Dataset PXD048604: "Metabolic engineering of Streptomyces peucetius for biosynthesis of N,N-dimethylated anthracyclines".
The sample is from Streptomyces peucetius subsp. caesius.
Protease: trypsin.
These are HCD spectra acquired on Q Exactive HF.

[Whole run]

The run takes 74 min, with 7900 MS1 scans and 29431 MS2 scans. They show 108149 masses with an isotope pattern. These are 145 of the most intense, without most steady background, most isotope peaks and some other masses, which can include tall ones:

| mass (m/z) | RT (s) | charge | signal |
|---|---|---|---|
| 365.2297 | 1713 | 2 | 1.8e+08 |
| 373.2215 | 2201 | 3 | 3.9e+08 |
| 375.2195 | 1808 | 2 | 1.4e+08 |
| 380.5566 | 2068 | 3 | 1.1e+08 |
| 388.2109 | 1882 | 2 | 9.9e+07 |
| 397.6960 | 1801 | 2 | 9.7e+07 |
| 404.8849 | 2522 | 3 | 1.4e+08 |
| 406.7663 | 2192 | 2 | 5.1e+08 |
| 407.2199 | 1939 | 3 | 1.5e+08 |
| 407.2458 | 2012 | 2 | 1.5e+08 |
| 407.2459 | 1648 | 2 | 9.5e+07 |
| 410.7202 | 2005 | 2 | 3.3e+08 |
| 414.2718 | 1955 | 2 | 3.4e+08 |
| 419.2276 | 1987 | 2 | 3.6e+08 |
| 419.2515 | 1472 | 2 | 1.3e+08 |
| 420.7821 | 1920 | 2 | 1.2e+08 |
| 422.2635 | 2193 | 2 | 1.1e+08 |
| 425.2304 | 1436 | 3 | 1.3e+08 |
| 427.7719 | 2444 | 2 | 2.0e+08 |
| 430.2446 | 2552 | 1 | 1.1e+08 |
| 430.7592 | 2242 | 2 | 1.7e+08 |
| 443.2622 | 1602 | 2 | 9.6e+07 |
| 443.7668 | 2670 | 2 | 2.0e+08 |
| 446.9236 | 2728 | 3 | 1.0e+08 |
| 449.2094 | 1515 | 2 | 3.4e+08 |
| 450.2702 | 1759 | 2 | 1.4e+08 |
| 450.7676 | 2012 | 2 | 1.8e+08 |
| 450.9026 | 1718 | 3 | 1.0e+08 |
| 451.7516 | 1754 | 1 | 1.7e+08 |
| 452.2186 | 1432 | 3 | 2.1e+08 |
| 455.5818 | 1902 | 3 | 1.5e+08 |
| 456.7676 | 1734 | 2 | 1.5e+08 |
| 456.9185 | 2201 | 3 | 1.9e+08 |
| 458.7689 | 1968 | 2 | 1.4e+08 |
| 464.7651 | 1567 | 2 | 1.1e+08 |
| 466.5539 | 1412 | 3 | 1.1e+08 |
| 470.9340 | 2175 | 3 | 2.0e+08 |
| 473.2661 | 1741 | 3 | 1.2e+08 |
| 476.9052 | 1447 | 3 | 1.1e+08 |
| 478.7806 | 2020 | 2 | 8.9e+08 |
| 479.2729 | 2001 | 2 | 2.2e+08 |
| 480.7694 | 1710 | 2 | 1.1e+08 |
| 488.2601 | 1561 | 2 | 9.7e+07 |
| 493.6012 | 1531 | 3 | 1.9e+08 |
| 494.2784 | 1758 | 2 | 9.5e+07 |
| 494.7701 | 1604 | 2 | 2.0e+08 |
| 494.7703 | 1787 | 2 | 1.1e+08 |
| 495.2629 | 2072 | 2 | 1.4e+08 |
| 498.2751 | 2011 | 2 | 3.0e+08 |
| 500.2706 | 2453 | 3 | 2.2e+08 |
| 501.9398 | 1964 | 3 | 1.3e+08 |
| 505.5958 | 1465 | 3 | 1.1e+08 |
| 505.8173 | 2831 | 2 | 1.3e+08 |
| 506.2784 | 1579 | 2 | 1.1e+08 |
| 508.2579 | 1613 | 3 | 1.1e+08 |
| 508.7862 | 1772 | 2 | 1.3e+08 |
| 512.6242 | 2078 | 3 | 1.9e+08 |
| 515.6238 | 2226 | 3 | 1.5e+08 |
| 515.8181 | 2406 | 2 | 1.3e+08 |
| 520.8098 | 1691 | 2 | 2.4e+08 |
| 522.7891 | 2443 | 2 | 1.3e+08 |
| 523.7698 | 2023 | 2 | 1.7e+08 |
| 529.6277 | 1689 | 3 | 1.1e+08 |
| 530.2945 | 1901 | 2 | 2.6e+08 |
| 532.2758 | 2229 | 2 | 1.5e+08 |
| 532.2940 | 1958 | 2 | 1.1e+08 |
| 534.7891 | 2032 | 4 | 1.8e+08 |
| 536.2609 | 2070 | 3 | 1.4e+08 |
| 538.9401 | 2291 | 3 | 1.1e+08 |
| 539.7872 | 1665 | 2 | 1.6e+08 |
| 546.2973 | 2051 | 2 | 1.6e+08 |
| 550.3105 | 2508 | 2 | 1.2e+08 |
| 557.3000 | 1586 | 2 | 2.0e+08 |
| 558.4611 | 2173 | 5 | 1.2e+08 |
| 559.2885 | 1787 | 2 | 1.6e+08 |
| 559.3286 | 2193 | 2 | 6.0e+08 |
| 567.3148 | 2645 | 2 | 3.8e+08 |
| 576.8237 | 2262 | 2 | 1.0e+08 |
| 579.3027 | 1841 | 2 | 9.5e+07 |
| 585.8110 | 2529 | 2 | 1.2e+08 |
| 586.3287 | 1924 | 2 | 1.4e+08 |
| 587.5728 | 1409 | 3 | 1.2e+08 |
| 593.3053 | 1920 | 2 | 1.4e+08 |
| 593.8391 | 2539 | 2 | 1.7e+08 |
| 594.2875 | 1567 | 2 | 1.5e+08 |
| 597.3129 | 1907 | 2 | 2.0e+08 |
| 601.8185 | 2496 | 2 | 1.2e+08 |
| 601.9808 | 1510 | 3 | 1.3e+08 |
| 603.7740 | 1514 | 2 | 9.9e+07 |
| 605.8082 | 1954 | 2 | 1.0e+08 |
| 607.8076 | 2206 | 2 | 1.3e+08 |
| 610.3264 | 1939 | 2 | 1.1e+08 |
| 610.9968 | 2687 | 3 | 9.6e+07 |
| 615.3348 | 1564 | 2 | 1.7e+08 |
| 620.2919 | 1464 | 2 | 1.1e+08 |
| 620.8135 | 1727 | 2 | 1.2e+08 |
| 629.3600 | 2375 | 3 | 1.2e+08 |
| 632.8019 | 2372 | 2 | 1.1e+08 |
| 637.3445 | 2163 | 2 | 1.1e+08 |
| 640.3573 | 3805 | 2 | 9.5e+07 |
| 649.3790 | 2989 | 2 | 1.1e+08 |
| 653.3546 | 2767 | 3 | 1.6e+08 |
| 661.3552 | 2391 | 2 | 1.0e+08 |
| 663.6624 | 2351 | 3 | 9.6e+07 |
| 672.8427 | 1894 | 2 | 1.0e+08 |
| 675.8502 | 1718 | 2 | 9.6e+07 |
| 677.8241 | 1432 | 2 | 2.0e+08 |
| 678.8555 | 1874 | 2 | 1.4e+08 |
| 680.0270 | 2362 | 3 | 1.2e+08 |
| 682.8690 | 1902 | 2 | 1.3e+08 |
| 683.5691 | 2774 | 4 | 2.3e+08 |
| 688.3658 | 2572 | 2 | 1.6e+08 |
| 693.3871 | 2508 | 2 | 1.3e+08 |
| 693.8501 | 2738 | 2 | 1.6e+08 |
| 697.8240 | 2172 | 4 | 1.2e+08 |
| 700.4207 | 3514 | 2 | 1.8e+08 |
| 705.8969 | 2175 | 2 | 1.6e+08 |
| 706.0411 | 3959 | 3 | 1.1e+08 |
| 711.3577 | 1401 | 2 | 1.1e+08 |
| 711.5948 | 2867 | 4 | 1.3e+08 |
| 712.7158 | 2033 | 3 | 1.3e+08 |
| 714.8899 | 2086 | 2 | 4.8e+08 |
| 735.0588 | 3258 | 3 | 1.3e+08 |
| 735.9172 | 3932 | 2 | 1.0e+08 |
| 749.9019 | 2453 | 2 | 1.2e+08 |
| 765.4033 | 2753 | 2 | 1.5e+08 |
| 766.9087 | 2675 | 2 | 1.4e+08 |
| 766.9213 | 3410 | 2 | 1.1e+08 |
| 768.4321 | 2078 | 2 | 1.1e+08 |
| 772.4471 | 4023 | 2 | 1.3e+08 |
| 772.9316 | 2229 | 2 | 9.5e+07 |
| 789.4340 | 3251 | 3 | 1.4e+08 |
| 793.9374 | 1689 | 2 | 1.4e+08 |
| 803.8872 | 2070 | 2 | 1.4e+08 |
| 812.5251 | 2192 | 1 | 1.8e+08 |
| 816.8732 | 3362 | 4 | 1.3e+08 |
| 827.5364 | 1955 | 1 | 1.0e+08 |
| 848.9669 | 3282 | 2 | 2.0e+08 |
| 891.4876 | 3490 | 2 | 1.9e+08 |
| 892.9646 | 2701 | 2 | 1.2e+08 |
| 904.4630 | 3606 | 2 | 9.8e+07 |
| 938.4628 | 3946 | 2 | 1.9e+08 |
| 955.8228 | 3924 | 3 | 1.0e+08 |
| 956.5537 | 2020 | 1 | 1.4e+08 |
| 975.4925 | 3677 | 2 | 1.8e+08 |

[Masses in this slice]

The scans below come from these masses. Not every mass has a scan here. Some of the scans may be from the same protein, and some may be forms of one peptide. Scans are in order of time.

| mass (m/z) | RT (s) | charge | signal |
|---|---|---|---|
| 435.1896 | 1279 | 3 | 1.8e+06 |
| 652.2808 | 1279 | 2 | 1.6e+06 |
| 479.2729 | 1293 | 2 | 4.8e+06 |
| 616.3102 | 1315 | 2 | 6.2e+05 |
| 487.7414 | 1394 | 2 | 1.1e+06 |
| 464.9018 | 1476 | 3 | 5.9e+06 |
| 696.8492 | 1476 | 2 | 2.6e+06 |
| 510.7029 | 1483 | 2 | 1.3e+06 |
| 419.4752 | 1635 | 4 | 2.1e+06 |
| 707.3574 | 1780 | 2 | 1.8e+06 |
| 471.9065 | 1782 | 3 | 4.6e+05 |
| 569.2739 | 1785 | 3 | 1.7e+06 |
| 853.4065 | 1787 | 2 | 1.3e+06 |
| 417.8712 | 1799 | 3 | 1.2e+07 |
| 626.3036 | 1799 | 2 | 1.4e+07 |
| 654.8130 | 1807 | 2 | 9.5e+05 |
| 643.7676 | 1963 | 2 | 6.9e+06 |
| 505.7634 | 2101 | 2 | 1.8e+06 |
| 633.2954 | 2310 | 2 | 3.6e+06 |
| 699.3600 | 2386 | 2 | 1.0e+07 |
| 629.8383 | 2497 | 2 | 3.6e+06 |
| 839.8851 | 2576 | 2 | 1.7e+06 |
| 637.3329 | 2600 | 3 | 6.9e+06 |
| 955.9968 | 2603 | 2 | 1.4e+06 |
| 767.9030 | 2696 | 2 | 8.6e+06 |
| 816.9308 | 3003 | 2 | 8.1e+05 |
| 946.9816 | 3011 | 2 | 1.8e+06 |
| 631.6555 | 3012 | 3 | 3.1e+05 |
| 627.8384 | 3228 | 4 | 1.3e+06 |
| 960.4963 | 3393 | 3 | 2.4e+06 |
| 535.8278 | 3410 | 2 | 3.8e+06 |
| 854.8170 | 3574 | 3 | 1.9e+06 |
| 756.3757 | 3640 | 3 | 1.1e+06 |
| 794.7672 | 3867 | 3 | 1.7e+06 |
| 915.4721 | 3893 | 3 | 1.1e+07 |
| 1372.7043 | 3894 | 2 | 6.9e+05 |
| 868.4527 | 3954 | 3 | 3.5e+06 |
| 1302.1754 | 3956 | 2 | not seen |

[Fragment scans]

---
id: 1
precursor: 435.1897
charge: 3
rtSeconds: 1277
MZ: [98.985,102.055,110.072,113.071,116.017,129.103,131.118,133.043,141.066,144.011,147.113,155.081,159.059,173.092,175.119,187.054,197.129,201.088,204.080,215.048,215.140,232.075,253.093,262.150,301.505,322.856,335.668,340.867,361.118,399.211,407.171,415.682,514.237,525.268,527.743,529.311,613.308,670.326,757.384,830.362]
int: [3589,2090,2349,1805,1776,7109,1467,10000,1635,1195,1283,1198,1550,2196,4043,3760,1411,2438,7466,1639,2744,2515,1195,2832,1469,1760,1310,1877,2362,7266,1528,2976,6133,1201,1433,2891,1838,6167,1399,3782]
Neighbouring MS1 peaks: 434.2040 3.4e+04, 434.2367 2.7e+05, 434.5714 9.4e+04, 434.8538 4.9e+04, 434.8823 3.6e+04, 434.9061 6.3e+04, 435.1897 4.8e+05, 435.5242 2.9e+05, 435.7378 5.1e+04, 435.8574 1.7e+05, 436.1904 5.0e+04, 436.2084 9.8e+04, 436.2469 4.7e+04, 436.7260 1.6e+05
Matched peaks: 133.043 [a1]; 204.080 [a2]; 399.211 [y3]; 670.326 [y6]; 514.237 [y4]; 175.119 [y1]; 830.362 [y7]; 415.682 [y7++]; 262.150 [y2]; 232.075 [b2]; 201.088 [internal AE]; 361.118 [b3]; 110.072 [imm(H)]; 173.092 [internal AE-CO]; 102.055 [imm(E)]; 613.308 [y5]; 407.171 [y7-NH3++]; 527.743 [y9-H2O++]; 335.668 [y6++]; 253.093 [internal DH]
Possible identities:
- C(cam)AELC(cam)GVDHSR, probability 99%
Protein: cytochrome-c oxidase (coxB, A0ABY6I3Y4)

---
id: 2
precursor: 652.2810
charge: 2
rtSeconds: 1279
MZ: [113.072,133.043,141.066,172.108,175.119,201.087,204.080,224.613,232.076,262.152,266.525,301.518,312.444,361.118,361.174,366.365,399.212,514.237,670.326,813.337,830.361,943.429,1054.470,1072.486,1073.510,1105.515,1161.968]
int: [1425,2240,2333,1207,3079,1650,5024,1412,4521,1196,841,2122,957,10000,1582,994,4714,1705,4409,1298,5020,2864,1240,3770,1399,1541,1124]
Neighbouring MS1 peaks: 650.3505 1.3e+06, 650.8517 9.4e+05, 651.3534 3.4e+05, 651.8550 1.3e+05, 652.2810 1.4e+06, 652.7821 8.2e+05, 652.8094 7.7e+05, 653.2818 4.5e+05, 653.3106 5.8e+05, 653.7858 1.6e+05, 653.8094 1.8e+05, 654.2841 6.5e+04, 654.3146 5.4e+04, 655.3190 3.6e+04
The same neutral mass as scan 1, in a different charge state and at about the same time. Shared peaks include that scan's b2, b3, y1, y2, y3, y4, y6 and y7.
Matched peaks: 361.118 [b3]; 204.080 [a2]; 830.361 [y7]; 399.212 [y3]; 232.076 [b2]; 670.326 [y6]; 1072.486 [y9]; 175.119 [y1]; 133.043 [a1]; 514.237 [y4]; 201.087 [internal AE]; 813.337 [y7-NH3]; 1054.470 [y9-H2O]; 262.152 [y2]
Possible identities:
- C(cam)AELC(cam)GVDHSR, probability 99%
Protein: cytochrome-c oxidase (coxB, A0ABY6I3Y4)

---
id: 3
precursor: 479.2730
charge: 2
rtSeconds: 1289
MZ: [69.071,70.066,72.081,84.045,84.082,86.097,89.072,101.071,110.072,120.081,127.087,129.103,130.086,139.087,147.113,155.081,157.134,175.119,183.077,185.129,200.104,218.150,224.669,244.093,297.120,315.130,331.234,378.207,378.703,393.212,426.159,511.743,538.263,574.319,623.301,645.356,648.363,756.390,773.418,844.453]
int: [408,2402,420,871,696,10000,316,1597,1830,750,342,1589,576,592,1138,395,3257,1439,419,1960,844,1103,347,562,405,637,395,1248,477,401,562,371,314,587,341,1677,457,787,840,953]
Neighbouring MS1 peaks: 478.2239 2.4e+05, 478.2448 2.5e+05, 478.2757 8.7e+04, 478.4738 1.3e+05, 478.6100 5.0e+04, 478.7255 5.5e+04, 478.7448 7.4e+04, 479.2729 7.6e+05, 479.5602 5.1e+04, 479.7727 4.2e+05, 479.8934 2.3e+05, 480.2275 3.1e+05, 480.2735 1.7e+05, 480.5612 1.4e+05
Matched peaks: 86.097 [imm(L/I)]; 157.134 [a2]; 185.129 [b2]; 645.356 [y5]; 175.119 [y1]; 378.207 [y7-H2O++]; 844.453 [y8]; 84.045 [imm(E-H2O)]; 200.104 [internal AAG]; 773.418 [y7]; 756.390 [y7-NH3]; 72.081 [imm(V)]
Possible identities:
- LAAGVEELR, probability 80%
- LAIEQANAK, probability 10%

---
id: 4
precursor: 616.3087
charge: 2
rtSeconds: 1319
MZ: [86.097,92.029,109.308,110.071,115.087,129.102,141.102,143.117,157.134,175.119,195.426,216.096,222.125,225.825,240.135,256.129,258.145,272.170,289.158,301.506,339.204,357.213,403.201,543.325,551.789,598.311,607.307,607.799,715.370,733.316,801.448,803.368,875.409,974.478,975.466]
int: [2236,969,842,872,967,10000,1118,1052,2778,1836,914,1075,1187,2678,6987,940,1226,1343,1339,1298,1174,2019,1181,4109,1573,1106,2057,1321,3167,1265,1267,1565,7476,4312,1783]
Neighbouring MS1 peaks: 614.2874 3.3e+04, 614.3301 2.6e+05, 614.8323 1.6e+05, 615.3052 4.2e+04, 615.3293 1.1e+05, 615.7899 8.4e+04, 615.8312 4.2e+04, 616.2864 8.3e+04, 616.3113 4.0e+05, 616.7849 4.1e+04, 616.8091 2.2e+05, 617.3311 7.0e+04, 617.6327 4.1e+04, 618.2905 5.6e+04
Matched peaks: 875.409 [y8]; 240.135 [b2-H2O]; 974.478 [y9]; 543.325 [y5]; 715.370 [y7]; 86.097 [imm(L/I)]; 607.307 [p-H2O++]; 357.213 [b3]; 175.119 [y1]; 551.789 [y10++]; 272.170 [y2]; 607.799 [p-NH3++]; 258.145 [b2]; 339.204 [b3-H2O]
Possible identities:
- EKVC(cam)GDGLTPR, probability 99%
Protein: Geranylgeranyl reductase family protein (OGH68_21175, A0ABY6I9P1)

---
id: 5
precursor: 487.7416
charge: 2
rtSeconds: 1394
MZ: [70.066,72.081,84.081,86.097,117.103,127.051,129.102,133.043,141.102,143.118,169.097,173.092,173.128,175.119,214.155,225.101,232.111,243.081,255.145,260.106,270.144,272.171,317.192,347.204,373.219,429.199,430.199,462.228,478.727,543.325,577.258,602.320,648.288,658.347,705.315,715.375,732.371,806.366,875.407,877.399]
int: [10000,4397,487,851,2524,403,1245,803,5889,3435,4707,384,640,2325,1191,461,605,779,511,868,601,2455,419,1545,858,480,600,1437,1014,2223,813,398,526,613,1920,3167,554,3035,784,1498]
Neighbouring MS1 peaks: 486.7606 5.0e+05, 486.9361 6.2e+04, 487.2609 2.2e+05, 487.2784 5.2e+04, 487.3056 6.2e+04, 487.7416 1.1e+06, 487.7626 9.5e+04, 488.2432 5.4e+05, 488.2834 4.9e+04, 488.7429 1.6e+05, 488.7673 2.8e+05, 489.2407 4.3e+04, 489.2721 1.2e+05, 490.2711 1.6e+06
Relative to scan 4, the neutral mass is about 257.13 Da lighter. The peaks in common include that scan's y1, y2, y5, y7 and y8.
Matched peaks: 70.066 [imm(P)]; 72.081 [imm(V)]; 715.375 [y7]; 272.171 [y2]; 175.119 [y1]; 543.325 [y5]; 260.106 [b2]; 373.219 [y3]; 86.097 [imm(L/I)]; 133.043 [imm(C(cam))]; 875.407 [y8]; 658.347 [y6]; 232.111 [a2]; 255.145 [y2-NH3]; 429.199 [y8-H2O++]
Possible identities:
- VC(cam)GDGLTPR, probability 99%
Protein: Geranylgeranyl reductase family protein (OGH68_21175, A0ABY6I9P1)

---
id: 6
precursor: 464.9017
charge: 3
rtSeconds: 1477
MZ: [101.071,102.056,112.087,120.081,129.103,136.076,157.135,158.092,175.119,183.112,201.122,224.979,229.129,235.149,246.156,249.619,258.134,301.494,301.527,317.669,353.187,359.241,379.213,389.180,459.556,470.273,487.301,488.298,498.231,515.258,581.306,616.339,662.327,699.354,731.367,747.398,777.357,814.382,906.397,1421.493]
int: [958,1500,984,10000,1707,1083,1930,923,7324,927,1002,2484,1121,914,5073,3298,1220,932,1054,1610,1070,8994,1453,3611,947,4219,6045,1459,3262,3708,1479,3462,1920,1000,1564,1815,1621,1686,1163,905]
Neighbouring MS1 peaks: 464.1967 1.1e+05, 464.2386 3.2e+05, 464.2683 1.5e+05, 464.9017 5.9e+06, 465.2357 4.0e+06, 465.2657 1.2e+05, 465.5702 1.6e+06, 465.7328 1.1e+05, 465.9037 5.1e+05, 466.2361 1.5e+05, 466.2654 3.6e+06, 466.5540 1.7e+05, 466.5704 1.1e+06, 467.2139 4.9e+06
Matched peaks: 120.081 [imm(F)]; 359.241 [y3]; 175.119 [y1]; 487.301 [y4]; 246.156 [y2]; 470.273 [y4-NH3]; 515.258 [b4]; 389.180 [b6++]; 616.339 [y5]; 249.619 [b4-NH3++]; 498.231 [b4-NH3]; 662.327 [b5]; 777.357 [b6]; 731.367 [y6]; 102.056 [imm(E)]; 258.134 [b4++]; 906.397 [b7]; 229.129 [y2-NH3]; 112.087 [imm(R-NH3)]; 101.071 [imm(Q)]; 158.092 [y1-NH3]
Possible identities:
- KRDDFDEQLAR, probability 99%
Protein: Geranylgeranyl reductase family protein (OGH68_21175, A0ABY6I9P1)

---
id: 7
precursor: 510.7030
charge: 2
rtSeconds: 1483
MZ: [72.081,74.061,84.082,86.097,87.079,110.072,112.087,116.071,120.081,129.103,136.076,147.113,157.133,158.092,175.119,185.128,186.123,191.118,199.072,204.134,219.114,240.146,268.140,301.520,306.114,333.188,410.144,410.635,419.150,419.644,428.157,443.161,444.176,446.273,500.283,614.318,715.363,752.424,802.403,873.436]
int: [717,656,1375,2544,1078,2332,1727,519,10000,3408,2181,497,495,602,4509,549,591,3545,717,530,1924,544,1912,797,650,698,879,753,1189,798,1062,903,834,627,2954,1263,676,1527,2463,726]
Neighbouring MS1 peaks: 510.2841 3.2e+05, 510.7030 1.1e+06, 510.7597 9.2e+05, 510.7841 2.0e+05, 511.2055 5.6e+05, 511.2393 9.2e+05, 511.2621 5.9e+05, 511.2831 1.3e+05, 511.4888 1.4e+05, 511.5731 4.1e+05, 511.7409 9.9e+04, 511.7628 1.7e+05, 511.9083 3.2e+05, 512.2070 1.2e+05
Matched peaks: no assignments
Possible identities: unknown

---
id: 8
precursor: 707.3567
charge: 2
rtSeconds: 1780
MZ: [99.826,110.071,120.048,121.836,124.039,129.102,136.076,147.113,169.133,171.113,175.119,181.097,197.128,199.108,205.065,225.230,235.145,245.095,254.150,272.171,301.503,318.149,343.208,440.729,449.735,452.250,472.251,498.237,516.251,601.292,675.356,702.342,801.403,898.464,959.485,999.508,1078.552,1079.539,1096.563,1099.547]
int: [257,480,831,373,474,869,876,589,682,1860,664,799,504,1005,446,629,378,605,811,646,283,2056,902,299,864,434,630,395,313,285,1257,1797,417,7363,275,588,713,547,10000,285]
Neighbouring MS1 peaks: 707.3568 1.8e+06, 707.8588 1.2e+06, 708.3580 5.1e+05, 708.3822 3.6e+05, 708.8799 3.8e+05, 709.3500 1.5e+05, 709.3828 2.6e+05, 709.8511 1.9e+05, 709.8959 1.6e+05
Matched peaks: 1096.563 [y10]; 898.464 [y8]; 318.149 [b3]; 171.113 [b2]; 702.342 [y6]; 675.356 [p-CH4SO++]; 199.108 [internal PT]; 343.208 [y3]; 449.735 [y8++]; 254.150 [b3-CH4SO]; 181.097 [internal PT-H2O]; 1078.552 [y10-H2O]; 169.133 [internal PV-CO]; 175.119 [y1]; 272.171 [y2]; 472.251 [y4]; 245.095 [internal M(ox)P]; 999.508 [y9]; 1079.539 [y10-NH3]; 197.128 [internal PV]; 205.065 [internal GM(ox)]; 452.250 [b5-CH4SO]; 801.403 [y7]; 498.237 [b5-H2O]; 516.251 [b5]; 440.729 [y8-H2O++]; 601.292 [y5]
Possible identities:
- LGM(ox)PTPVTEEAPR, probability 99%
Protein: cytochrome-c oxidase (coxB, A0ABY6I3Y4)

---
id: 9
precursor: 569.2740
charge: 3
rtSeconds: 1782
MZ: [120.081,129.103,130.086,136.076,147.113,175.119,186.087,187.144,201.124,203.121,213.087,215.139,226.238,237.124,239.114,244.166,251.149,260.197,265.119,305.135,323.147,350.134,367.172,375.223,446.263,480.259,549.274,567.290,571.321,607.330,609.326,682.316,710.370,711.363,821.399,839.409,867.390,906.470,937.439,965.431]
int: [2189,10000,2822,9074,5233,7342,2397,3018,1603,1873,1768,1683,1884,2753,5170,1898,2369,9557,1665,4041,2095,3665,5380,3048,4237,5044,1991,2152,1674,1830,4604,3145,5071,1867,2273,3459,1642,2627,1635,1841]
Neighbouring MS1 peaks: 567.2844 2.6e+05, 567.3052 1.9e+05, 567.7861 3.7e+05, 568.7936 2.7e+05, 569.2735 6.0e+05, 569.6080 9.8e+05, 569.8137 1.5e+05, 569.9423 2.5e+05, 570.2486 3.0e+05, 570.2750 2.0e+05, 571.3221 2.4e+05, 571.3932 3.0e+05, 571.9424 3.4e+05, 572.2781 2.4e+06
Matched peaks: 129.103 [y1-H2O]; 260.197 [y2]; 136.076 [imm(Y)]; 367.172 [b3]; 147.113 [y1]; 239.114 [b2]; 710.370 [y6]; 480.259 [b4]; 609.326 [y5]; 446.263 [y4]; 350.134 [internal YAD]; 839.409 [y7]; 682.316 [b6]; 375.223 [y3]; 130.086 [y1-NH3]; 237.124 [internal TY-CO]; 186.087 [internal GQ]; 821.399 [y7-H2O]; 567.290 [b5]; 549.274 [b5-H2O]; 265.119 [internal TY]; 867.390 [b8]; 201.124 [internal LS]
Possible identities:
- HTQLSDGQETYADLK, probability 99%

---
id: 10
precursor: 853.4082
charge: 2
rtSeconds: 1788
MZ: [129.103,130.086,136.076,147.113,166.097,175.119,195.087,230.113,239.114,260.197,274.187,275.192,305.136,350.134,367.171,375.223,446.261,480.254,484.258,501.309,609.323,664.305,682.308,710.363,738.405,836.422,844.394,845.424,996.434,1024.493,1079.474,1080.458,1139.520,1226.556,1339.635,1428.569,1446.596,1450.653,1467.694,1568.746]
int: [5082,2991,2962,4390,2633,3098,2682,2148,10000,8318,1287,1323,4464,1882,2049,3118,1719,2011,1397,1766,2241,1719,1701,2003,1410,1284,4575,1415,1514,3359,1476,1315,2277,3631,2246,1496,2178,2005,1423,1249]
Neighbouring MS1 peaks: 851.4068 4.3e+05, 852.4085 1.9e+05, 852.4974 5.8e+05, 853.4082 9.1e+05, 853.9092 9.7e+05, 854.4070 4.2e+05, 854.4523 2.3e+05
The same neutral mass as scan 9, in a different charge state and at about the same time. The peaks in common include scan 9's b4, b6, y1, y2, y3, y4, y5 and y6.
Matched peaks: 239.114 [b2]; 260.197 [y2]; 129.103 [y1-H2O]; 844.394 [p-H2O++]; 147.113 [y1]; 1226.556 [y11]; 1024.493 [y9]; 375.223 [y3]; 130.086 [y1-NH3]; 136.076 [imm(Y)]; 1139.520 [y10]; 1339.635 [y12]; 609.323 [y5]; 1446.596 [b13]; 230.113 [internal TQ]; 367.171 [b3]; 480.254 [b4]; 1450.653 [y13-NH3]; 710.363 [y6]; 350.134 [internal YAD]; 446.261 [y4]; 664.305 [b6-H2O]; 682.308 [b6]; 996.434 [b9]; 1079.474 [b10-H2O]; 1467.694 [y13]; 1080.458 [b10-NH3]; 1568.746 [y14]
Possible identities:
- HTQLSDGQETYADLK, probability 99%

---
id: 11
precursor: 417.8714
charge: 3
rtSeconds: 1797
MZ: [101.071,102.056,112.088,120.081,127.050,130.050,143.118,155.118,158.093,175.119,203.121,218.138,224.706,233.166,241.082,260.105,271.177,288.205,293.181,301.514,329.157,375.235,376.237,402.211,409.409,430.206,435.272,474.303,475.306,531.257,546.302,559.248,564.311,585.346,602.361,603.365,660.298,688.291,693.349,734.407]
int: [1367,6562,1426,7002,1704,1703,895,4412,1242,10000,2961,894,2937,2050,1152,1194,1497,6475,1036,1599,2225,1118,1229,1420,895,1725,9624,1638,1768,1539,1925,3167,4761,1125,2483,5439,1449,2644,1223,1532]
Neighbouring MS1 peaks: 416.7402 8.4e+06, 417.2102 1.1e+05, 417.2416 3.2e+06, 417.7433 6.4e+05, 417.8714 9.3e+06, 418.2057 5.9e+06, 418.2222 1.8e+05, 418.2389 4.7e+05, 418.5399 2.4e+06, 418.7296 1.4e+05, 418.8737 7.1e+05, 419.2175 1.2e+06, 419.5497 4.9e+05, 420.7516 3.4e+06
Matched peaks: 175.119 [y1]; 435.272 [y3]; 120.081 [imm(F)]; 102.056 [imm(E)]; 288.205 [y2]; 564.311 [y4]; 559.248 [b5]; 688.291 [b6]; 329.157 [b3]; 546.302 [y4-H2O]; 430.206 [b4]; 531.257 [a5]; 271.177 [y2-NH3]; 660.298 [a6]; 112.088 [imm(R-NH3)]; 402.211 [a4]; 158.093 [y1-NH3]; 693.349 [y5]; 218.138 [y3++]
Possible identities:
- GDRTEEEFLR, probability 99%

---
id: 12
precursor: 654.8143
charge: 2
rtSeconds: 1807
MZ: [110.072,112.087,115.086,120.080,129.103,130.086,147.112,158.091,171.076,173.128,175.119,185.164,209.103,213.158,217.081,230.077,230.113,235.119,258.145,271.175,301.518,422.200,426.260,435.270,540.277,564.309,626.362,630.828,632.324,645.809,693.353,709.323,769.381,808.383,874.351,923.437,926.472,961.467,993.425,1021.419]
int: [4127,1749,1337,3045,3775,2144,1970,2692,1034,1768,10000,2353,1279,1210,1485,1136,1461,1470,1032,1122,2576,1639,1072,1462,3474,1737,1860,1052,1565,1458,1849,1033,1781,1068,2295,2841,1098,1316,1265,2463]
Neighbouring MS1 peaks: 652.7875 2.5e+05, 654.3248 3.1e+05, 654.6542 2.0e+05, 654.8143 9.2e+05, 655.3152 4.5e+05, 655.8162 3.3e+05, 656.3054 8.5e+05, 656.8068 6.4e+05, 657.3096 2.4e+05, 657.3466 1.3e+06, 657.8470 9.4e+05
Against scan 11, the neutral mass is about 57.02 Da heavier. Recurring here: that scan's y1, y3, y4 and y5.
Matched peaks: 175.119 [y1]; 540.277 [y8++]; 120.080 [imm(F)]; 923.437 [y7]; 158.091 [y1-NH3]; 1021.419 [b8]; 874.351 [b7]; 693.353 [y5]; 112.087 [imm(R-NH3)]; 564.309 [y4]; 435.270 [y3]; 645.809 [p-H2O++]; 993.425 [a8]; 230.077 [b2]; 271.175 [y2-NH3]
Possible identities:
- (cam)-GDRTEEEFLR, probability 65%
- GD(cam)RTEEEFLR, probability 5%

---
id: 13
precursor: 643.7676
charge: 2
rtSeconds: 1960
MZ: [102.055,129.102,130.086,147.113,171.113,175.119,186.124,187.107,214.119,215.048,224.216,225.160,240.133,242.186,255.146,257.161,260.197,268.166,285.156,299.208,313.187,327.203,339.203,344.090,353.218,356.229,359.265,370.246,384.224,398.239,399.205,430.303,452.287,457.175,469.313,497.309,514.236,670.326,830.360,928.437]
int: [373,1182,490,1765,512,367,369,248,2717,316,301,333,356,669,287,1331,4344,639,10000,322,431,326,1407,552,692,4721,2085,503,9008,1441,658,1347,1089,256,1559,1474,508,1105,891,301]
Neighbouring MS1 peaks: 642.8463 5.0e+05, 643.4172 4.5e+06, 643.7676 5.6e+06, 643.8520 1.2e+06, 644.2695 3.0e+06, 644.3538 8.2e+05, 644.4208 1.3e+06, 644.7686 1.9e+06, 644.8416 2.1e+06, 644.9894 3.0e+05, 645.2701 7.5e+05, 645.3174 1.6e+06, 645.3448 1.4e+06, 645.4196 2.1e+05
Matched peaks: 670.326 [y6]; 830.360 [y7]; 399.205 [y3]; 344.090 [b3]; 514.236 [y4]; 102.055 [imm(E)]; 175.119 [y1]; 215.048 [b2]; 457.175 [b4]
Possible identities:
- C(pyrocam)AELC(cam)GVDHSR, probability 40%
Protein: cytochrome-c oxidase (coxB, A0ABY6I3Y4), if the peptide is right

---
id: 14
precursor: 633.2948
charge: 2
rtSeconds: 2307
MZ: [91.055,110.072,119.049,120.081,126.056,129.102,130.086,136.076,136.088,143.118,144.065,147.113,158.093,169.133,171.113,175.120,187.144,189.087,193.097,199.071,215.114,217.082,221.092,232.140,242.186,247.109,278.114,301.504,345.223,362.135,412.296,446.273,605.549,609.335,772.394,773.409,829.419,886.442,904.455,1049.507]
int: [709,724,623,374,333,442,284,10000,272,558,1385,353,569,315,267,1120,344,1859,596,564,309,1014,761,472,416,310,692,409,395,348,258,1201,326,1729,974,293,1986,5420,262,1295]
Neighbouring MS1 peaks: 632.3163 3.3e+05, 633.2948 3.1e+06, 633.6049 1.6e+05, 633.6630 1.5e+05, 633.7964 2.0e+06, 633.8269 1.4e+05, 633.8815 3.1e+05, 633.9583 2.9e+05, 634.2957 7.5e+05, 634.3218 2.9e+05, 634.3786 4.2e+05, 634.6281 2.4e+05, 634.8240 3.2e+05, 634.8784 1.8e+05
Matched peaks: 136.076 [imm(Y)]; 886.442 [y8]; 829.419 [y7]; 189.087 [a2]; 609.335 [y5]; 1049.507 [y9]; 446.273 [y4]; 175.120 [y1]; 217.082 [b2]; 772.394 [y6]; 221.092 [internal YG]; 278.114 [internal YGG]; 193.097 [internal YG-CO]; 158.093 [y1-NH3]; 199.071 [b2-H2O]; 143.118 [internal LG-CO]; 232.140 [y2]; 345.223 [y3]; 362.135 [b3-H2O]; 215.114 [y2-NH3]; 171.113 [internal LG]
Possible identities:
- DTYGGYYTLGR, probability 99%
Protein: Geranylgeranyl reductase family protein (OGH68_21175, A0ABY6I9P1)

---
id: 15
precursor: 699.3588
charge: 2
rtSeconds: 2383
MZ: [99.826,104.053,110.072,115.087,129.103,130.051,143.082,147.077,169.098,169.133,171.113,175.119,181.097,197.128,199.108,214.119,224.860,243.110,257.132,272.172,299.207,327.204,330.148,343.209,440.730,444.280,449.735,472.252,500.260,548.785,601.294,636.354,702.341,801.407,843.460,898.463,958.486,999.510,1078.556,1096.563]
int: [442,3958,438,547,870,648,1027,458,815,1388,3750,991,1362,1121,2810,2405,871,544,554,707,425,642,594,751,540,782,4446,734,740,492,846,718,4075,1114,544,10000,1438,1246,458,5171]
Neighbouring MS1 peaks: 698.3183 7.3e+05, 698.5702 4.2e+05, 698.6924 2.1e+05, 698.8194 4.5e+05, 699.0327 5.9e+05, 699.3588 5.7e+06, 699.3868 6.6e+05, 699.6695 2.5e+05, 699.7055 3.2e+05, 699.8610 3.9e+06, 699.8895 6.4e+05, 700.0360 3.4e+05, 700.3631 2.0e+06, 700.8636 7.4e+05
Against scan 8, the neutral mass is about 16.00 Da lighter. The peaks in common include that scan's y4, y5, y6, y7, y8, y8++, y9 and y10.
Matched peaks: 898.463 [y8]; 1096.563 [y10]; 449.735 [y8++]; 702.341 [y6]; 104.053 [imm(M)]; 171.113 [b2]; 199.108 [internal PT]; 169.133 [internal PV-CO]; 181.097 [internal PT-H2O]; 999.510 [y9]; 197.128 [internal PV]; 801.407 [y7]; 175.119 [y1]; 601.294 [y5]; 169.098 [internal AP]; 343.209 [y3]; 472.252 [y4]; 272.172 [y2]; 330.148 [internal MPT]; 440.730 [y8-H2O++]; 548.785 [y10++]; 1078.556 [y10-H2O]
Possible identities:
- LGMPTPVTEEAPR, probability 99%
Protein: cytochrome-c oxidase (coxB, A0ABY6I3Y4)

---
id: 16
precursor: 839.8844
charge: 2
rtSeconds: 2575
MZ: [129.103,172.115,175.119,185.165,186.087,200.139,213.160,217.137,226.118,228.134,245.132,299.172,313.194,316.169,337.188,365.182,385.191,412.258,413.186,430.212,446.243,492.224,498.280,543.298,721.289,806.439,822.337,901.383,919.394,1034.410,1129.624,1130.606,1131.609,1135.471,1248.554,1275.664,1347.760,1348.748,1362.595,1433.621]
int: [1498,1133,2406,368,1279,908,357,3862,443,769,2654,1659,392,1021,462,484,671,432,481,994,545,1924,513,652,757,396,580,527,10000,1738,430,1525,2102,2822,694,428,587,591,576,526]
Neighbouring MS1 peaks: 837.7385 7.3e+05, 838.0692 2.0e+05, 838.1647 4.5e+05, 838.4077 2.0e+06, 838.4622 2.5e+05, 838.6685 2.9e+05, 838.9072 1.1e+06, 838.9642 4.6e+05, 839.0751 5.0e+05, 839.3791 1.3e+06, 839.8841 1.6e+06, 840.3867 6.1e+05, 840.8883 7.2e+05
Matched peaks: 919.394 [y9]; 217.137 [a2]; 1135.471 [y11]; 245.132 [b2]; 175.119 [y1]; 492.224 [y4]; 299.172 [internal LAN]; 186.087 [internal AN]; 316.169 [b3]; 430.212 [b4]; 200.139 [internal NL-CO]; 228.134 [internal NL]; 721.289 [y7]; 1248.554 [y12]; 543.298 [b5]; 822.337 [y8]; 1362.595 [y13]; 901.383 [y9-H2O]; 1433.621 [y14]; 413.186 [b4-NH3]; 412.258 [internal LANL]
Possible identities:
- MLANLTDPTGGDAMDR selected as M+1, probability 99%
Protein: Geranylgeranyl reductase family protein (OGH68_21175, A0ABY6I9P1)

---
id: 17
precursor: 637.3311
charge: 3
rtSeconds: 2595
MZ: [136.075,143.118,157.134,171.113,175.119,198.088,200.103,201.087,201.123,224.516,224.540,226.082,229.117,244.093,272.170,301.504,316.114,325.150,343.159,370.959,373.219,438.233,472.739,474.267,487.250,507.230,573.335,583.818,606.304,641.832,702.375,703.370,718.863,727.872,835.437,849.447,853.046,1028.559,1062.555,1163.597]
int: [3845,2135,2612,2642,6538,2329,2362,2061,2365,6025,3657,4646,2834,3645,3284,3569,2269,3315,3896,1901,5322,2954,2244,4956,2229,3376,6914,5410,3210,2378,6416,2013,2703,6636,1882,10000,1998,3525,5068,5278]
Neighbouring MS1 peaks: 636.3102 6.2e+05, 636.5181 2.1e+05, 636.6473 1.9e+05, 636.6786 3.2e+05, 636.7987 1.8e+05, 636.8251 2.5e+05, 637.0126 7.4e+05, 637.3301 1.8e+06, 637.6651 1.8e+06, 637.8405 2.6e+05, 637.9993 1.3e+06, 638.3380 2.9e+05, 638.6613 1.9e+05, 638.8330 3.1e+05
Matched peaks: 849.447 [y7]; 573.335 [y5]; 727.872 [y13++]; 175.119 [y1]; 702.375 [y6]; 373.219 [y3]; 1163.597 [y10]; 1062.555 [y9]; 474.267 [y4]; 226.082 [b2-H2O]; 343.159 [b3]; 244.093 [b2]; 507.230 [internal PGHTN]; 325.150 [b3-H2O]; 606.304 [internal PGHTNV]; 438.233 [b4-H2O]; 229.117 [internal EV]; 718.863 [b13++]; 641.832 [y11-H2O++]; 201.123 [internal VT]
Possible identities:
- QDVIPGHTNVFEVTPTR, probability 99%
Protein: cytochrome-c oxidase (coxB, A0ABY6I3Y4)

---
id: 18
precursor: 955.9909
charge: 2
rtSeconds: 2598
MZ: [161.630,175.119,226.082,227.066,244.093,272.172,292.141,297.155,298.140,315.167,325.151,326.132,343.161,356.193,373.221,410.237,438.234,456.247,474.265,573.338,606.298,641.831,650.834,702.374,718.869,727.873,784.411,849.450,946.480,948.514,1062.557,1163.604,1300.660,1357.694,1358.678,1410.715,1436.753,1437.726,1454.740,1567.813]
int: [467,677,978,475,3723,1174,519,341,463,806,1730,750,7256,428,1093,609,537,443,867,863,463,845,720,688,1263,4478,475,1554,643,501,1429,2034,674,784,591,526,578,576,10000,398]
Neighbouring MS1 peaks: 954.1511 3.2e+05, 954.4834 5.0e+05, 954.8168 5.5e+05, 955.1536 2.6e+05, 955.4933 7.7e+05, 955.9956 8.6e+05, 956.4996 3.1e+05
Matched peaks: 1454.740 [y13]; 343.161 [b3]; 727.873 [y13++]; 244.093 [b2]; 1163.604 [y10]; 325.151 [b3-H2O]; 849.450 [y7]; 1062.557 [y9]; 718.869 [b13++]; 373.221 [y3]; 226.082 [b2-H2O]; 474.265 [y4]; 573.338 [y5]; 641.831 [y11-H2O++]; 315.167 [a3]; 1357.694 [y12]; 326.132 [b3-NH3]; 650.834 [y11++]; 702.374 [y6]; 175.119 [y1]; 1300.660 [y11]; 946.480 [p-H2O++]; 1436.753 [y13-H2O]; 1437.726 [y13-NH3]; 438.234 [b4-H2O]; 292.141 [internal PGH]; 948.514 [y8]; 784.411 [y14++]; 227.066 [b2-NH3]; 606.298 [internal PGHTNV]; 456.247 [b4]; 356.193 [y3-NH3]; 1567.813 [y14]
Possible identities:
- QDVIPGHTNVFEVTPTR selected as M+1, probability 90%
Protein: cytochrome-c oxidase (coxB, A0ABY6I3Y4)

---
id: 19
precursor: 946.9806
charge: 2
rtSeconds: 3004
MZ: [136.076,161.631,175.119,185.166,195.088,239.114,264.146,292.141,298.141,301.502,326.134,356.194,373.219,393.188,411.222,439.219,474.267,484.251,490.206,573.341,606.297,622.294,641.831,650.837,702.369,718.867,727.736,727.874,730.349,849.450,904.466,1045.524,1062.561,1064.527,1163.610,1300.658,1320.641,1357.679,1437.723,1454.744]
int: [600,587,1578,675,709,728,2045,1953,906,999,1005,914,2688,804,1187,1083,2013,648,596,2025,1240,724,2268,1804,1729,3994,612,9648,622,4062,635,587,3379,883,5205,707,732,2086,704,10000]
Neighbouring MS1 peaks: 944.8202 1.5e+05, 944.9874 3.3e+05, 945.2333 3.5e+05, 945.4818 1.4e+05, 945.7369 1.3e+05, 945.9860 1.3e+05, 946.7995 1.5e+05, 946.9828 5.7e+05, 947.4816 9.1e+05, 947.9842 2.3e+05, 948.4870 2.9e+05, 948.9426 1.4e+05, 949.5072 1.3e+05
Compared with scan 17, this peptide measures about 17.02 Da lighter. Shared peaks include scan 17's y3, y4, y5, y6, y7, y9, y10 and y13++. Moved by the same mass: scan 17's b3 to 326.134.
Matched peaks: 1454.744 [y13]; 727.874 [y13++]; 1163.610 [y10]; 849.450 [y7]; 718.867 [y13-H2O++]; 1062.561 [y9]; 373.219 [y3]; 641.831 [y11-H2O++]; 1357.679 [y12]; 573.341 [y5]; 474.267 [y4]; 292.141 [internal PGH]; 650.837 [y11++]; 702.369 [y6]; 175.119 [y1]; 606.297 [internal PGHTNV]; 411.222 [a4]; 439.219 [b4]; 326.134 [b3]; 356.194 [y3-NH3]; 298.141 [a3]; 393.188 [internal PGHT]; 1320.641 [b12]; 239.114 [internal HT]; 195.088 [internal GH]; 1300.658 [y11]; 1437.723 [y13-NH3]; 730.349 [b7]; 1045.524 [y9-NH3]
Possible identities:
- (pyro)-QDVIPGHTNVFEVTPTR, probability 99%
Protein: cytochrome-c oxidase (coxB, A0ABY6I3Y4)

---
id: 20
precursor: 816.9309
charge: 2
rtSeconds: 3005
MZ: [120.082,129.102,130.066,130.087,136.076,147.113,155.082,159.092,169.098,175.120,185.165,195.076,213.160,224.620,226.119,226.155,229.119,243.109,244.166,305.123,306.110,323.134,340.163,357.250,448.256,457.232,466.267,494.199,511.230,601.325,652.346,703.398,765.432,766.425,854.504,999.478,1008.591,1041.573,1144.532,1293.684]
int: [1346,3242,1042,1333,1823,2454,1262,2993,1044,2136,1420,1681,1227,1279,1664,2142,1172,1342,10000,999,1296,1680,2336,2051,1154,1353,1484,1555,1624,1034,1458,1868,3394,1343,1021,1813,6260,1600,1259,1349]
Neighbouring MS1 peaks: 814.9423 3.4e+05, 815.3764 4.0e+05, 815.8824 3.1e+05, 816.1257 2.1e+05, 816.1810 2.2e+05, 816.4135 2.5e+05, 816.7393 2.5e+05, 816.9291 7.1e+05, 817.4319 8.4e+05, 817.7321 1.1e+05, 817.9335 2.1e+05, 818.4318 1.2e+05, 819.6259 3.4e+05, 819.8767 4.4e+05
Matched peaks: 244.166 [y2]; 1008.591 [y9]; 129.102 [y1-H2O]; 159.092 [imm(W)]; 147.113 [y1]; 340.163 [b3]; 226.155 [y2-H2O]; 357.250 [y3]; 195.076 [b2-NH3]; 323.134 [b3-NH3]; 226.119 [internal PQ]; 511.230 [b5]; 494.199 [b5-NH3]; 466.267 [internal PGPTL]; 652.346 [internal PGPTLW]; 1293.684 [y12]; 243.109 [internal QN]; 130.087 [y1-NH3]; 155.082 [internal PG]; 854.504 [y7]
Possible identities:
- NPQNGNPGPTLWLPK, probability 99%
Protein: cytochrome-c oxidase (coxB, A0ABY6I3Y4)

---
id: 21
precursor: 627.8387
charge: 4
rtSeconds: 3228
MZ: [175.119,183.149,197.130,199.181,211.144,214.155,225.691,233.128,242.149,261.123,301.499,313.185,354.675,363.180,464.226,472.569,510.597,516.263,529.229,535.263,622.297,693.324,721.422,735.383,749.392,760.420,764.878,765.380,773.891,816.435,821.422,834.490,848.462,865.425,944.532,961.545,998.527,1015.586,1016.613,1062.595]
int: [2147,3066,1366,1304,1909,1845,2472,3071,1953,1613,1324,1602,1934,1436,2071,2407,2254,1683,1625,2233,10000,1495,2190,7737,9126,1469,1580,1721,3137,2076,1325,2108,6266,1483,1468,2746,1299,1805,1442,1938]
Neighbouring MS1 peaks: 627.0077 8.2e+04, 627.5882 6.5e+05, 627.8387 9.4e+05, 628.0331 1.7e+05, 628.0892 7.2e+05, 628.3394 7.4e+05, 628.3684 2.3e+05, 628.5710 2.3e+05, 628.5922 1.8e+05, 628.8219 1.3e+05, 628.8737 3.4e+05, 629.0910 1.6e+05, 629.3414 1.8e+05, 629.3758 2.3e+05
Matched peaks: 622.297 [y6]; 735.383 [y7]; 848.462 [y8]; 773.891 [b15++]; 233.128 [internal PY-CO]; 183.149 [a2]; 961.545 [y9]; 535.263 [y5]; 175.119 [y1]; 464.226 [y4]; 1062.595 [y10]; 211.144 [b2]; 765.380 [b15-H2O++ isotope]; 516.263 [b15+++]; 261.123 [internal PY]; 764.878 [b15-H2O++]; 944.532 [y9-NH3]; 363.180 [y3]; 197.130 [internal PV]; 821.422 [b8]
Possible identities:
- LPYGPVGHVAYGPHTLLLSATMGR selected as M+1, probability 90%

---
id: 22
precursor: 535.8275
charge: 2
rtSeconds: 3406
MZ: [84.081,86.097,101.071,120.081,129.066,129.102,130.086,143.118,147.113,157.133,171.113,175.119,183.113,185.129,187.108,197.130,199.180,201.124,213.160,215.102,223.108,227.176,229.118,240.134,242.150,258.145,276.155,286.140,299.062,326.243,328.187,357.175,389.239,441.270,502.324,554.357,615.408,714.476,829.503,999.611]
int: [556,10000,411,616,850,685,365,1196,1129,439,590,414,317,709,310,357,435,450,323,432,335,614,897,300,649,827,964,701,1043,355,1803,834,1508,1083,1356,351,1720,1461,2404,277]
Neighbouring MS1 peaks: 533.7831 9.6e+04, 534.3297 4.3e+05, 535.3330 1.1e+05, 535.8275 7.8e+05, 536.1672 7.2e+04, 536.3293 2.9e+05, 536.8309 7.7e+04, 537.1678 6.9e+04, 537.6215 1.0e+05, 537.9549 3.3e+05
Matched peaks: 86.097 [imm(L/I)]; 829.503 [y7]; 328.187 [internal LDV]; 615.408 [y5]; 389.239 [y3]; 714.476 [y6]; 502.324 [y4]; 143.118 [internal GL-CO]; 147.113 [y1]; 441.270 [internal LDVL]; 276.155 [y2]; 229.118 [internal LD]; 129.066 [b2]; 357.175 [b4]; 258.145 [y2-H2O]; 286.140 [internal GLD]; 129.102 [y1-H2O]; 242.150 [b3]; 227.176 [internal LL]; 171.113 [internal GL]; 84.081 [imm(K-NH3)]; 201.124 [internal LD-CO]; 199.180 [internal LL-CO]; 215.102 [internal DV]; 101.071 [a2]; 130.086 [y1-NH3]; 326.243 [internal VLL]; 213.160 [internal VL]; 187.108 [internal DV-CO]; 999.611 [y9]
Possible identities:
- AGLDVLLLEK, probability 99%
Protein: Geranylgeranyl reductase family protein (OGH68_21175, A0ABY6I9P1)

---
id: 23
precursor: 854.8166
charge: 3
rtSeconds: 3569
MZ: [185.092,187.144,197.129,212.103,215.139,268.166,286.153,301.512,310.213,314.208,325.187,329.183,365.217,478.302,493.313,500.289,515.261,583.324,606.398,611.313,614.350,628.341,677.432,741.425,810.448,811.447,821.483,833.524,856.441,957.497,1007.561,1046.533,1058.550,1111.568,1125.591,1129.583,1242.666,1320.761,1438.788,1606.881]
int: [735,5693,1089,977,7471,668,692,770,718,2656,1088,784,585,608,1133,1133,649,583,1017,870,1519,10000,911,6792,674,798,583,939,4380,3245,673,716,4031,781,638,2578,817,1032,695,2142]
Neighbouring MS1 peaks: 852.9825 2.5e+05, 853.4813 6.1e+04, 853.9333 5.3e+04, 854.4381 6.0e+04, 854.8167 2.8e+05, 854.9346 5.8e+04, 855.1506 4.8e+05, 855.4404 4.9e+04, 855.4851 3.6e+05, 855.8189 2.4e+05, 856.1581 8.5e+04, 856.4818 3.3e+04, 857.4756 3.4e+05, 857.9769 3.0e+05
Matched peaks: 628.341 [y5]; 215.139 [b2]; 741.425 [y6]; 187.144 [a2]; 1058.550 [y9]; 957.497 [y8]; 314.208 [b3]; 1129.583 [y10]; 1606.881 [y15]; 500.289 [b4]; 197.129 [b2-H2O]; 325.187 [internal PLN]; 1320.761 [b13]; 611.313 [y5-NH3]; 1242.666 [y11]; 329.183 [internal TAGV]; 1111.568 [y10-H2O]; 310.213 [internal PVL]; 1438.788 [y13]; 286.153 [y2-H2O]; 810.448 [b8-H2O]; 268.166 [internal APV]; 478.302 [internal PAPVL]; 365.217 [internal PAPV]; 583.324 [b5-H2O]
Possible identities:
- TLVWTAGVKPAPVLATTDLPLNER, probability 99%

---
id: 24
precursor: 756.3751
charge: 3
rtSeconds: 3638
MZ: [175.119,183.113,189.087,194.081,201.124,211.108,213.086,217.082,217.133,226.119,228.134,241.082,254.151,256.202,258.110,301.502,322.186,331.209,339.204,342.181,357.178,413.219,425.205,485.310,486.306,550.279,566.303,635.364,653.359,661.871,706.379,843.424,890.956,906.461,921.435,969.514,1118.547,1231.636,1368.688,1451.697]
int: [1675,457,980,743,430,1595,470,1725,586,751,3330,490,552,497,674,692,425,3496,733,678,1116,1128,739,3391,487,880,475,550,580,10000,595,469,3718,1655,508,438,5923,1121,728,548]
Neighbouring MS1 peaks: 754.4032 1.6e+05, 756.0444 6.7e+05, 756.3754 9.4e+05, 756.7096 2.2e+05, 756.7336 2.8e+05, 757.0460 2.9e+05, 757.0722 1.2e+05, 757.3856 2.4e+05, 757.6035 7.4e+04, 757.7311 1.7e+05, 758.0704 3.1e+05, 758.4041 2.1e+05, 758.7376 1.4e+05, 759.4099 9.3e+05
Matched peaks: 1118.547 [y10]; 890.956 [y16++]; 331.209 [y3]; 228.134 [b2]; 175.119 [y1]; 906.461 [y8]; 211.108 [b2-NH3]; 413.219 [internal PPFA]; 1231.636 [y11]; 357.178 [b3]; 550.279 [internal PPFAH]; 1368.688 [y12]; 342.181 [internal PPF]; 258.110 [internal QE]; 706.379 [y6]; 213.086 [internal PD]; 322.186 [internal AHL]
Possible identities:
- VQEEPPFAHLPDAEFLDGVR selected as M+1, probability 90%

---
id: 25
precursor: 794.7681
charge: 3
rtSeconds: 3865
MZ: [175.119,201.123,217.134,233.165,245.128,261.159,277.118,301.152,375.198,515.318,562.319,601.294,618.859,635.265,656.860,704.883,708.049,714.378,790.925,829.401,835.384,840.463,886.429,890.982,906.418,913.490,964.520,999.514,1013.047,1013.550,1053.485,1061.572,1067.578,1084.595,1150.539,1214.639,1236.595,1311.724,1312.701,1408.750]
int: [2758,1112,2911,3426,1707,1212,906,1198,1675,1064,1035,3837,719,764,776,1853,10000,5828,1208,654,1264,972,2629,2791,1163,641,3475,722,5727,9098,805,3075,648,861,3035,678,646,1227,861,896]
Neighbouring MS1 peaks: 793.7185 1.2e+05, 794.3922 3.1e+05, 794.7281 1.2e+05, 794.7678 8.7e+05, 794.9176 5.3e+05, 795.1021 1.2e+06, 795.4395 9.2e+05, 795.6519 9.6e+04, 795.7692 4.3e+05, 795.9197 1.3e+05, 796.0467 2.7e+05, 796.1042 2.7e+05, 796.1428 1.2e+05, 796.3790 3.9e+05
Matched peaks: 708.049 [y20+++]; 1013.550 [y19++ isotope]; 714.378 [y6]; 1013.047 [y19++]; 601.294 [y5]; 964.520 [y18++]; 233.165 [a2]; 1061.572 [y20++]; 217.134 [internal PF-CO]; 890.982 [y17++]; 175.119 [y1]; 886.429 [y8]; 245.128 [internal PF]; 375.198 [y3]; 261.159 [b2]; 790.925 [y15++]; 301.152 [y5++]; 201.123 [internal TV]; 840.463 [y16++]; 999.514 [y9]; 829.401 [y7]
Possible identities:
- FLPPFTVGRPSALLGDLPEAER, probability 99%

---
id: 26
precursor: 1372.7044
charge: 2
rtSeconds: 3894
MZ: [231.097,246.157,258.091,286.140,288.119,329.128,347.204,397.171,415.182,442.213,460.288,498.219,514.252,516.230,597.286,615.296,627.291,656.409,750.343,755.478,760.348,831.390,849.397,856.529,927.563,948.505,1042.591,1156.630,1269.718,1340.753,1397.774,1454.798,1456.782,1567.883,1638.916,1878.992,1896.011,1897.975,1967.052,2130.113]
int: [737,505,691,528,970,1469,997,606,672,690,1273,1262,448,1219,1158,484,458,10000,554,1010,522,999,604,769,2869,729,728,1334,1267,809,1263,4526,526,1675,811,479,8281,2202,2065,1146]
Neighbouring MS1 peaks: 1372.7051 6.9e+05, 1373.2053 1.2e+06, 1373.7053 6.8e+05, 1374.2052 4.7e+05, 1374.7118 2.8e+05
Matched peaks: 656.409 [y6]; 1896.011 [y19]; 1454.798 [y15]; 927.563 [y9]; 1967.052 [y20]; 1567.883 [y16]; 329.128 [internal APC(cam)]; 1156.630 [y11]; 460.288 [y4]; 1269.718 [y12]; 1397.774 [y14]; 498.219 [b5-H2O]; 516.230 [b5]; 597.286 [b6-H2O]; 2130.113 [y21]; 755.478 [y7]; 831.390 [b8-H2O]; 347.204 [y3]; 288.119 [b3]; 1638.916 [y17]; 1340.753 [y13]; 856.529 [y8]; 231.097 [b2]; 948.505 [y19++]; 1042.591 [y10]; 258.091 [internal PC(cam)]; 442.213 [internal PC(cam)AL]; 415.182 [internal EGLD]; 849.397 [b8]; 286.140 [internal GLD]; 760.348 [b7-H2O]; 246.157 [y2]; 615.296 [b6]; 1878.992 [y19-NH3]
Possible identities:
- TEGLDVYAPC(cam)ALGGALNDATVPVLTAR, probability 99%

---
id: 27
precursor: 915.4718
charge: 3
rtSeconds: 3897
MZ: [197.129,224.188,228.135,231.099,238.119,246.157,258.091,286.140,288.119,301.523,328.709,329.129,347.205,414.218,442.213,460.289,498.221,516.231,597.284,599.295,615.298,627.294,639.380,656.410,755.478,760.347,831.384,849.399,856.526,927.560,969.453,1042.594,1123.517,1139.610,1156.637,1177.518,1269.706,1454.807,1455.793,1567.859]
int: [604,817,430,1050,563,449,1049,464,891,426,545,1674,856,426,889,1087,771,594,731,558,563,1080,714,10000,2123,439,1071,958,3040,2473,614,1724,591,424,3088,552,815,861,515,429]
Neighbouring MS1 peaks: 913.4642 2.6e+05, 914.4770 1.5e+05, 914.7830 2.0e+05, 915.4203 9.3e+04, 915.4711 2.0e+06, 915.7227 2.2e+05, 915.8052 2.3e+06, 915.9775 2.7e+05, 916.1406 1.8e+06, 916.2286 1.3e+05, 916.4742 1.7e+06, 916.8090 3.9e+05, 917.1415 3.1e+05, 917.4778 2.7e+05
Same neutral mass as scan 26, at another charge and at about the same time. Recurring here: scan 26's y6, y7, y8, y9, y10, y11, y12 and y15.
Matched peaks: 656.410 [y6]; 1156.637 [y11]; 856.526 [y8]; 927.560 [y9]; 755.478 [y7]; 1042.594 [y10]; 329.129 [internal APC(cam)]; 460.289 [y4]; 831.384 [b8-H2O]; 231.099 [b2]; 258.091 [internal PC(cam)]; 849.399 [b8]; 288.119 [b3]; 442.213 [internal PC(cam)AL]; 1454.807 [y15]; 347.205 [y3]; 1269.706 [y12]; 498.221 [b5-H2O]; 597.284 [b6-H2O]; 639.380 [y6-NH3]; 197.129 [internal VP]; 516.231 [b5]; 615.298 [b6]; 1177.518 [b11]; 328.709 [y6++]; 286.140 [internal GLD]; 246.157 [y2]; 760.347 [b7-H2O]; 228.135 [internal LN]; 1139.610 [y11-NH3]
Possible identities:
- TEGLDVYAPC(cam)ALGGALNDATVPVLTAR, probability 99%

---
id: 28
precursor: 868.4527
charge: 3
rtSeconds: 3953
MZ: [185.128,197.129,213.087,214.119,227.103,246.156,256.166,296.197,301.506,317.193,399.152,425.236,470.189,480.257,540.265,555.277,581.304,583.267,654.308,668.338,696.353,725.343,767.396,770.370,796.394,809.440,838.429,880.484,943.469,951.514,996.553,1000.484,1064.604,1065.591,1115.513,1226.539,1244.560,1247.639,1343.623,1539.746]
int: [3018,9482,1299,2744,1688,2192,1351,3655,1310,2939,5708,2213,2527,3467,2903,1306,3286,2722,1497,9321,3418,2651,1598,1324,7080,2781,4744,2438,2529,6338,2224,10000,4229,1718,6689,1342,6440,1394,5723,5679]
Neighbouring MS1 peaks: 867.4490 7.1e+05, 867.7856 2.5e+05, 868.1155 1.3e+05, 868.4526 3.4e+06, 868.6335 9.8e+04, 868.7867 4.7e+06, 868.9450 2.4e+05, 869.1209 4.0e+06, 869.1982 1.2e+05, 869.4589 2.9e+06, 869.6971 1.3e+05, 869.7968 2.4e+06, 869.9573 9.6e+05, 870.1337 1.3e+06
Matched peaks: 1000.484 [y9]; 197.129 [internal PV]; 668.338 [y6]; 796.394 [y7]; 1115.513 [y10]; 1244.560 [y11]; 951.514 [b10]; 1343.623 [y12]; 399.152 [internal PEGD]; 1539.746 [y14]; 838.429 [b9]; 1064.604 [b11]; 296.197 [internal PVV]; 480.257 [y4]; 581.304 [y5]; 185.128 [b2]; 317.193 [y3]; 540.265 [internal PVVED]; 725.343 [b8]; 943.469 [y8]; 470.189 [internal PEGDA]; 425.236 [internal PVVE]; 246.156 [y2]; 227.103 [internal PE]; 654.308 [b7]; 256.166 [b3]; 1226.539 [y11-H2O]; 770.370 [y14++]
Possible identities:
- LAAPEGDALLLPVVEDGFQSTYAAR, probability 99%

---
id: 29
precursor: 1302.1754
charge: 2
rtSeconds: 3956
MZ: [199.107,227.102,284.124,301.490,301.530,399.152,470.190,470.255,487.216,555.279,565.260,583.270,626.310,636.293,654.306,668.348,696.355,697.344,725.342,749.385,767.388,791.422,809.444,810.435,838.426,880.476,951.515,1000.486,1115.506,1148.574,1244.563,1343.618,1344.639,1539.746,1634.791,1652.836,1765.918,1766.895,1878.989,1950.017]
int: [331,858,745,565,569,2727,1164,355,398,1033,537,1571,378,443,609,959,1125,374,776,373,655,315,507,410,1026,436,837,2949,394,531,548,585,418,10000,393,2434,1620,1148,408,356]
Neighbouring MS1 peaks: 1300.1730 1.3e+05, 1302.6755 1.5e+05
Same neutral mass as scan 28, in a different charge state and at about the same time. The peaks in common include scan 28's b9, b10, y6, y9, y10, y11, y12 and y14.
Matched peaks: 1539.746 [y14]; 1000.486 [y9]; 399.152 [internal PEGD]; 1652.836 [y15]; 1765.918 [y16]; 583.270 [internal PEGDAL]; 470.190 [internal PEGDA]; 838.426 [b9]; 668.348 [y6]; 227.102 [internal PE]; 951.515 [b10]; 725.342 [b8]; 284.124 [internal PEG]; 654.306 [b7]; 1343.618 [y12]; 1244.563 [y11]; 636.293 [b7-H2O]; 810.435 [a9]; 1878.989 [y17]; 1115.506 [y10]; 1634.791 [y15-H2O]; 626.310 [a7]; 1950.017 [y18]; 199.107 [internal PE-CO]
Possible identities:
- LAAPEGDALLLPVVEDGFQSTYAAR, probability 90%

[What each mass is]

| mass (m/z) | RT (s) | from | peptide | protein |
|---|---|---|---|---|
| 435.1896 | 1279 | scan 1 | C(cam)AELC(cam)GVDHSR | coxB |
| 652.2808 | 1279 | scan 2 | C(cam)AELC(cam)GVDHSR | coxB |
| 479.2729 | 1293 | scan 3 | LAAGVEELR (uncertain) | - |
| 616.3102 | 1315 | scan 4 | EKVC(cam)GDGLTPR | Geranylgeranyl reductase family protein (A0ABY6I9P1) |
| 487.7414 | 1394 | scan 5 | VC(cam)GDGLTPR | Geranylgeranyl reductase family protein (A0ABY6I9P1) |
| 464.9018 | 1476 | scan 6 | KRDDFDEQLAR | Geranylgeranyl reductase family protein (A0ABY6I9P1) |
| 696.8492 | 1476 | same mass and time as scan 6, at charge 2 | KRDDFDEQLAR | Geranylgeranyl reductase family protein (A0ABY6I9P1) |
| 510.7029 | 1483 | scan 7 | not assigned | - |
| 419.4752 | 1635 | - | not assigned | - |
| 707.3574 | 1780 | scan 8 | LGM(ox)PTPVTEEAPR | coxB |
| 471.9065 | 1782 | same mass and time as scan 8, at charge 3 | LGM(ox)PTPVTEEAPR | coxB |
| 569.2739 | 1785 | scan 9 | HTQLSDGQETYADLK | - |
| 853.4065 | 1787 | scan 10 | HTQLSDGQETYADLK | - |
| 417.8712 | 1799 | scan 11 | GDRTEEEFLR | - |
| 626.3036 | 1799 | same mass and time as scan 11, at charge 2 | GDRTEEEFLR | - |
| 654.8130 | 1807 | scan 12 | (cam)-GDRTEEEFLR (uncertain) | - |
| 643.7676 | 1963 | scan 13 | C(pyrocam)AELC(cam)GVDHSR (only a guess) | coxB, if the peptide is right |
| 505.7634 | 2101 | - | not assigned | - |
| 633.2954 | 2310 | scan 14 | DTYGGYYTLGR | Geranylgeranyl reductase family protein (A0ABY6I9P1) |
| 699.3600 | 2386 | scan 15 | LGMPTPVTEEAPR | coxB |
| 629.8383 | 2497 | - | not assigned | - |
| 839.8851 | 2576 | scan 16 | MLANLTDPTGGDAMDR selected as M+1 | Geranylgeranyl reductase family protein (A0ABY6I9P1) |
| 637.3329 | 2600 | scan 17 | QDVIPGHTNVFEVTPTR | coxB |
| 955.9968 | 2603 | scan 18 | QDVIPGHTNVFEVTPTR selected as M+1 | coxB |
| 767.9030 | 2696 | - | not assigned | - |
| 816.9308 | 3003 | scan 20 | NPQNGNPGPTLWLPK | coxB |
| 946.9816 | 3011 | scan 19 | (pyro)-QDVIPGHTNVFEVTPTR | coxB |
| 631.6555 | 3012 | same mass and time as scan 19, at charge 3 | (pyro)-QDVIPGHTNVFEVTPTR | coxB |
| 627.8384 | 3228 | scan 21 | LPYGPVGHVAYGPHTLLLSATMGR selected as M+1 | - |
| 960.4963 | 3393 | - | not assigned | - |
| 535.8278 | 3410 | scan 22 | AGLDVLLLEK | Geranylgeranyl reductase family protein (A0ABY6I9P1) |
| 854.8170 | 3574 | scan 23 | TLVWTAGVKPAPVLATTDLPLNER | - |
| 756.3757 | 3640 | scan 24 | VQEEPPFAHLPDAEFLDGVR selected as M+1 | - |
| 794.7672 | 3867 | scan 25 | FLPPFTVGRPSALLGDLPEAER | - |
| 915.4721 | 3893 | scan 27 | TEGLDVYAPC(cam)ALGGALNDATVPVLTAR | - |
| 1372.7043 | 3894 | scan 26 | TEGLDVYAPC(cam)ALGGALNDATVPVLTAR | - |
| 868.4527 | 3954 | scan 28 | LAAPEGDALLLPVVEDGFQSTYAAR | - |
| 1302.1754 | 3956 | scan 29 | LAAPEGDALLLPVVEDGFQSTYAAR | - |

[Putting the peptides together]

- Scans 1, 2, 8, 15, 17, 18, 19 and 20: 4 peptides of cytochrome-c oxidase (coxB, A0ABY6I3Y4). These scans cover residues 36-48, 194-208, 234-250 and 258-268 of its 315 residues. Scan 13 may belong here too.
- Scans 4, 5, 6, 14, 16 and 22: 6 peptides of Geranylgeranyl reductase family protein (OGH68_21175, A0ABY6I9P1). These scans cover residues 31-40, 46-56, 107-117, 359-369 and 401-416 of its 428 residues.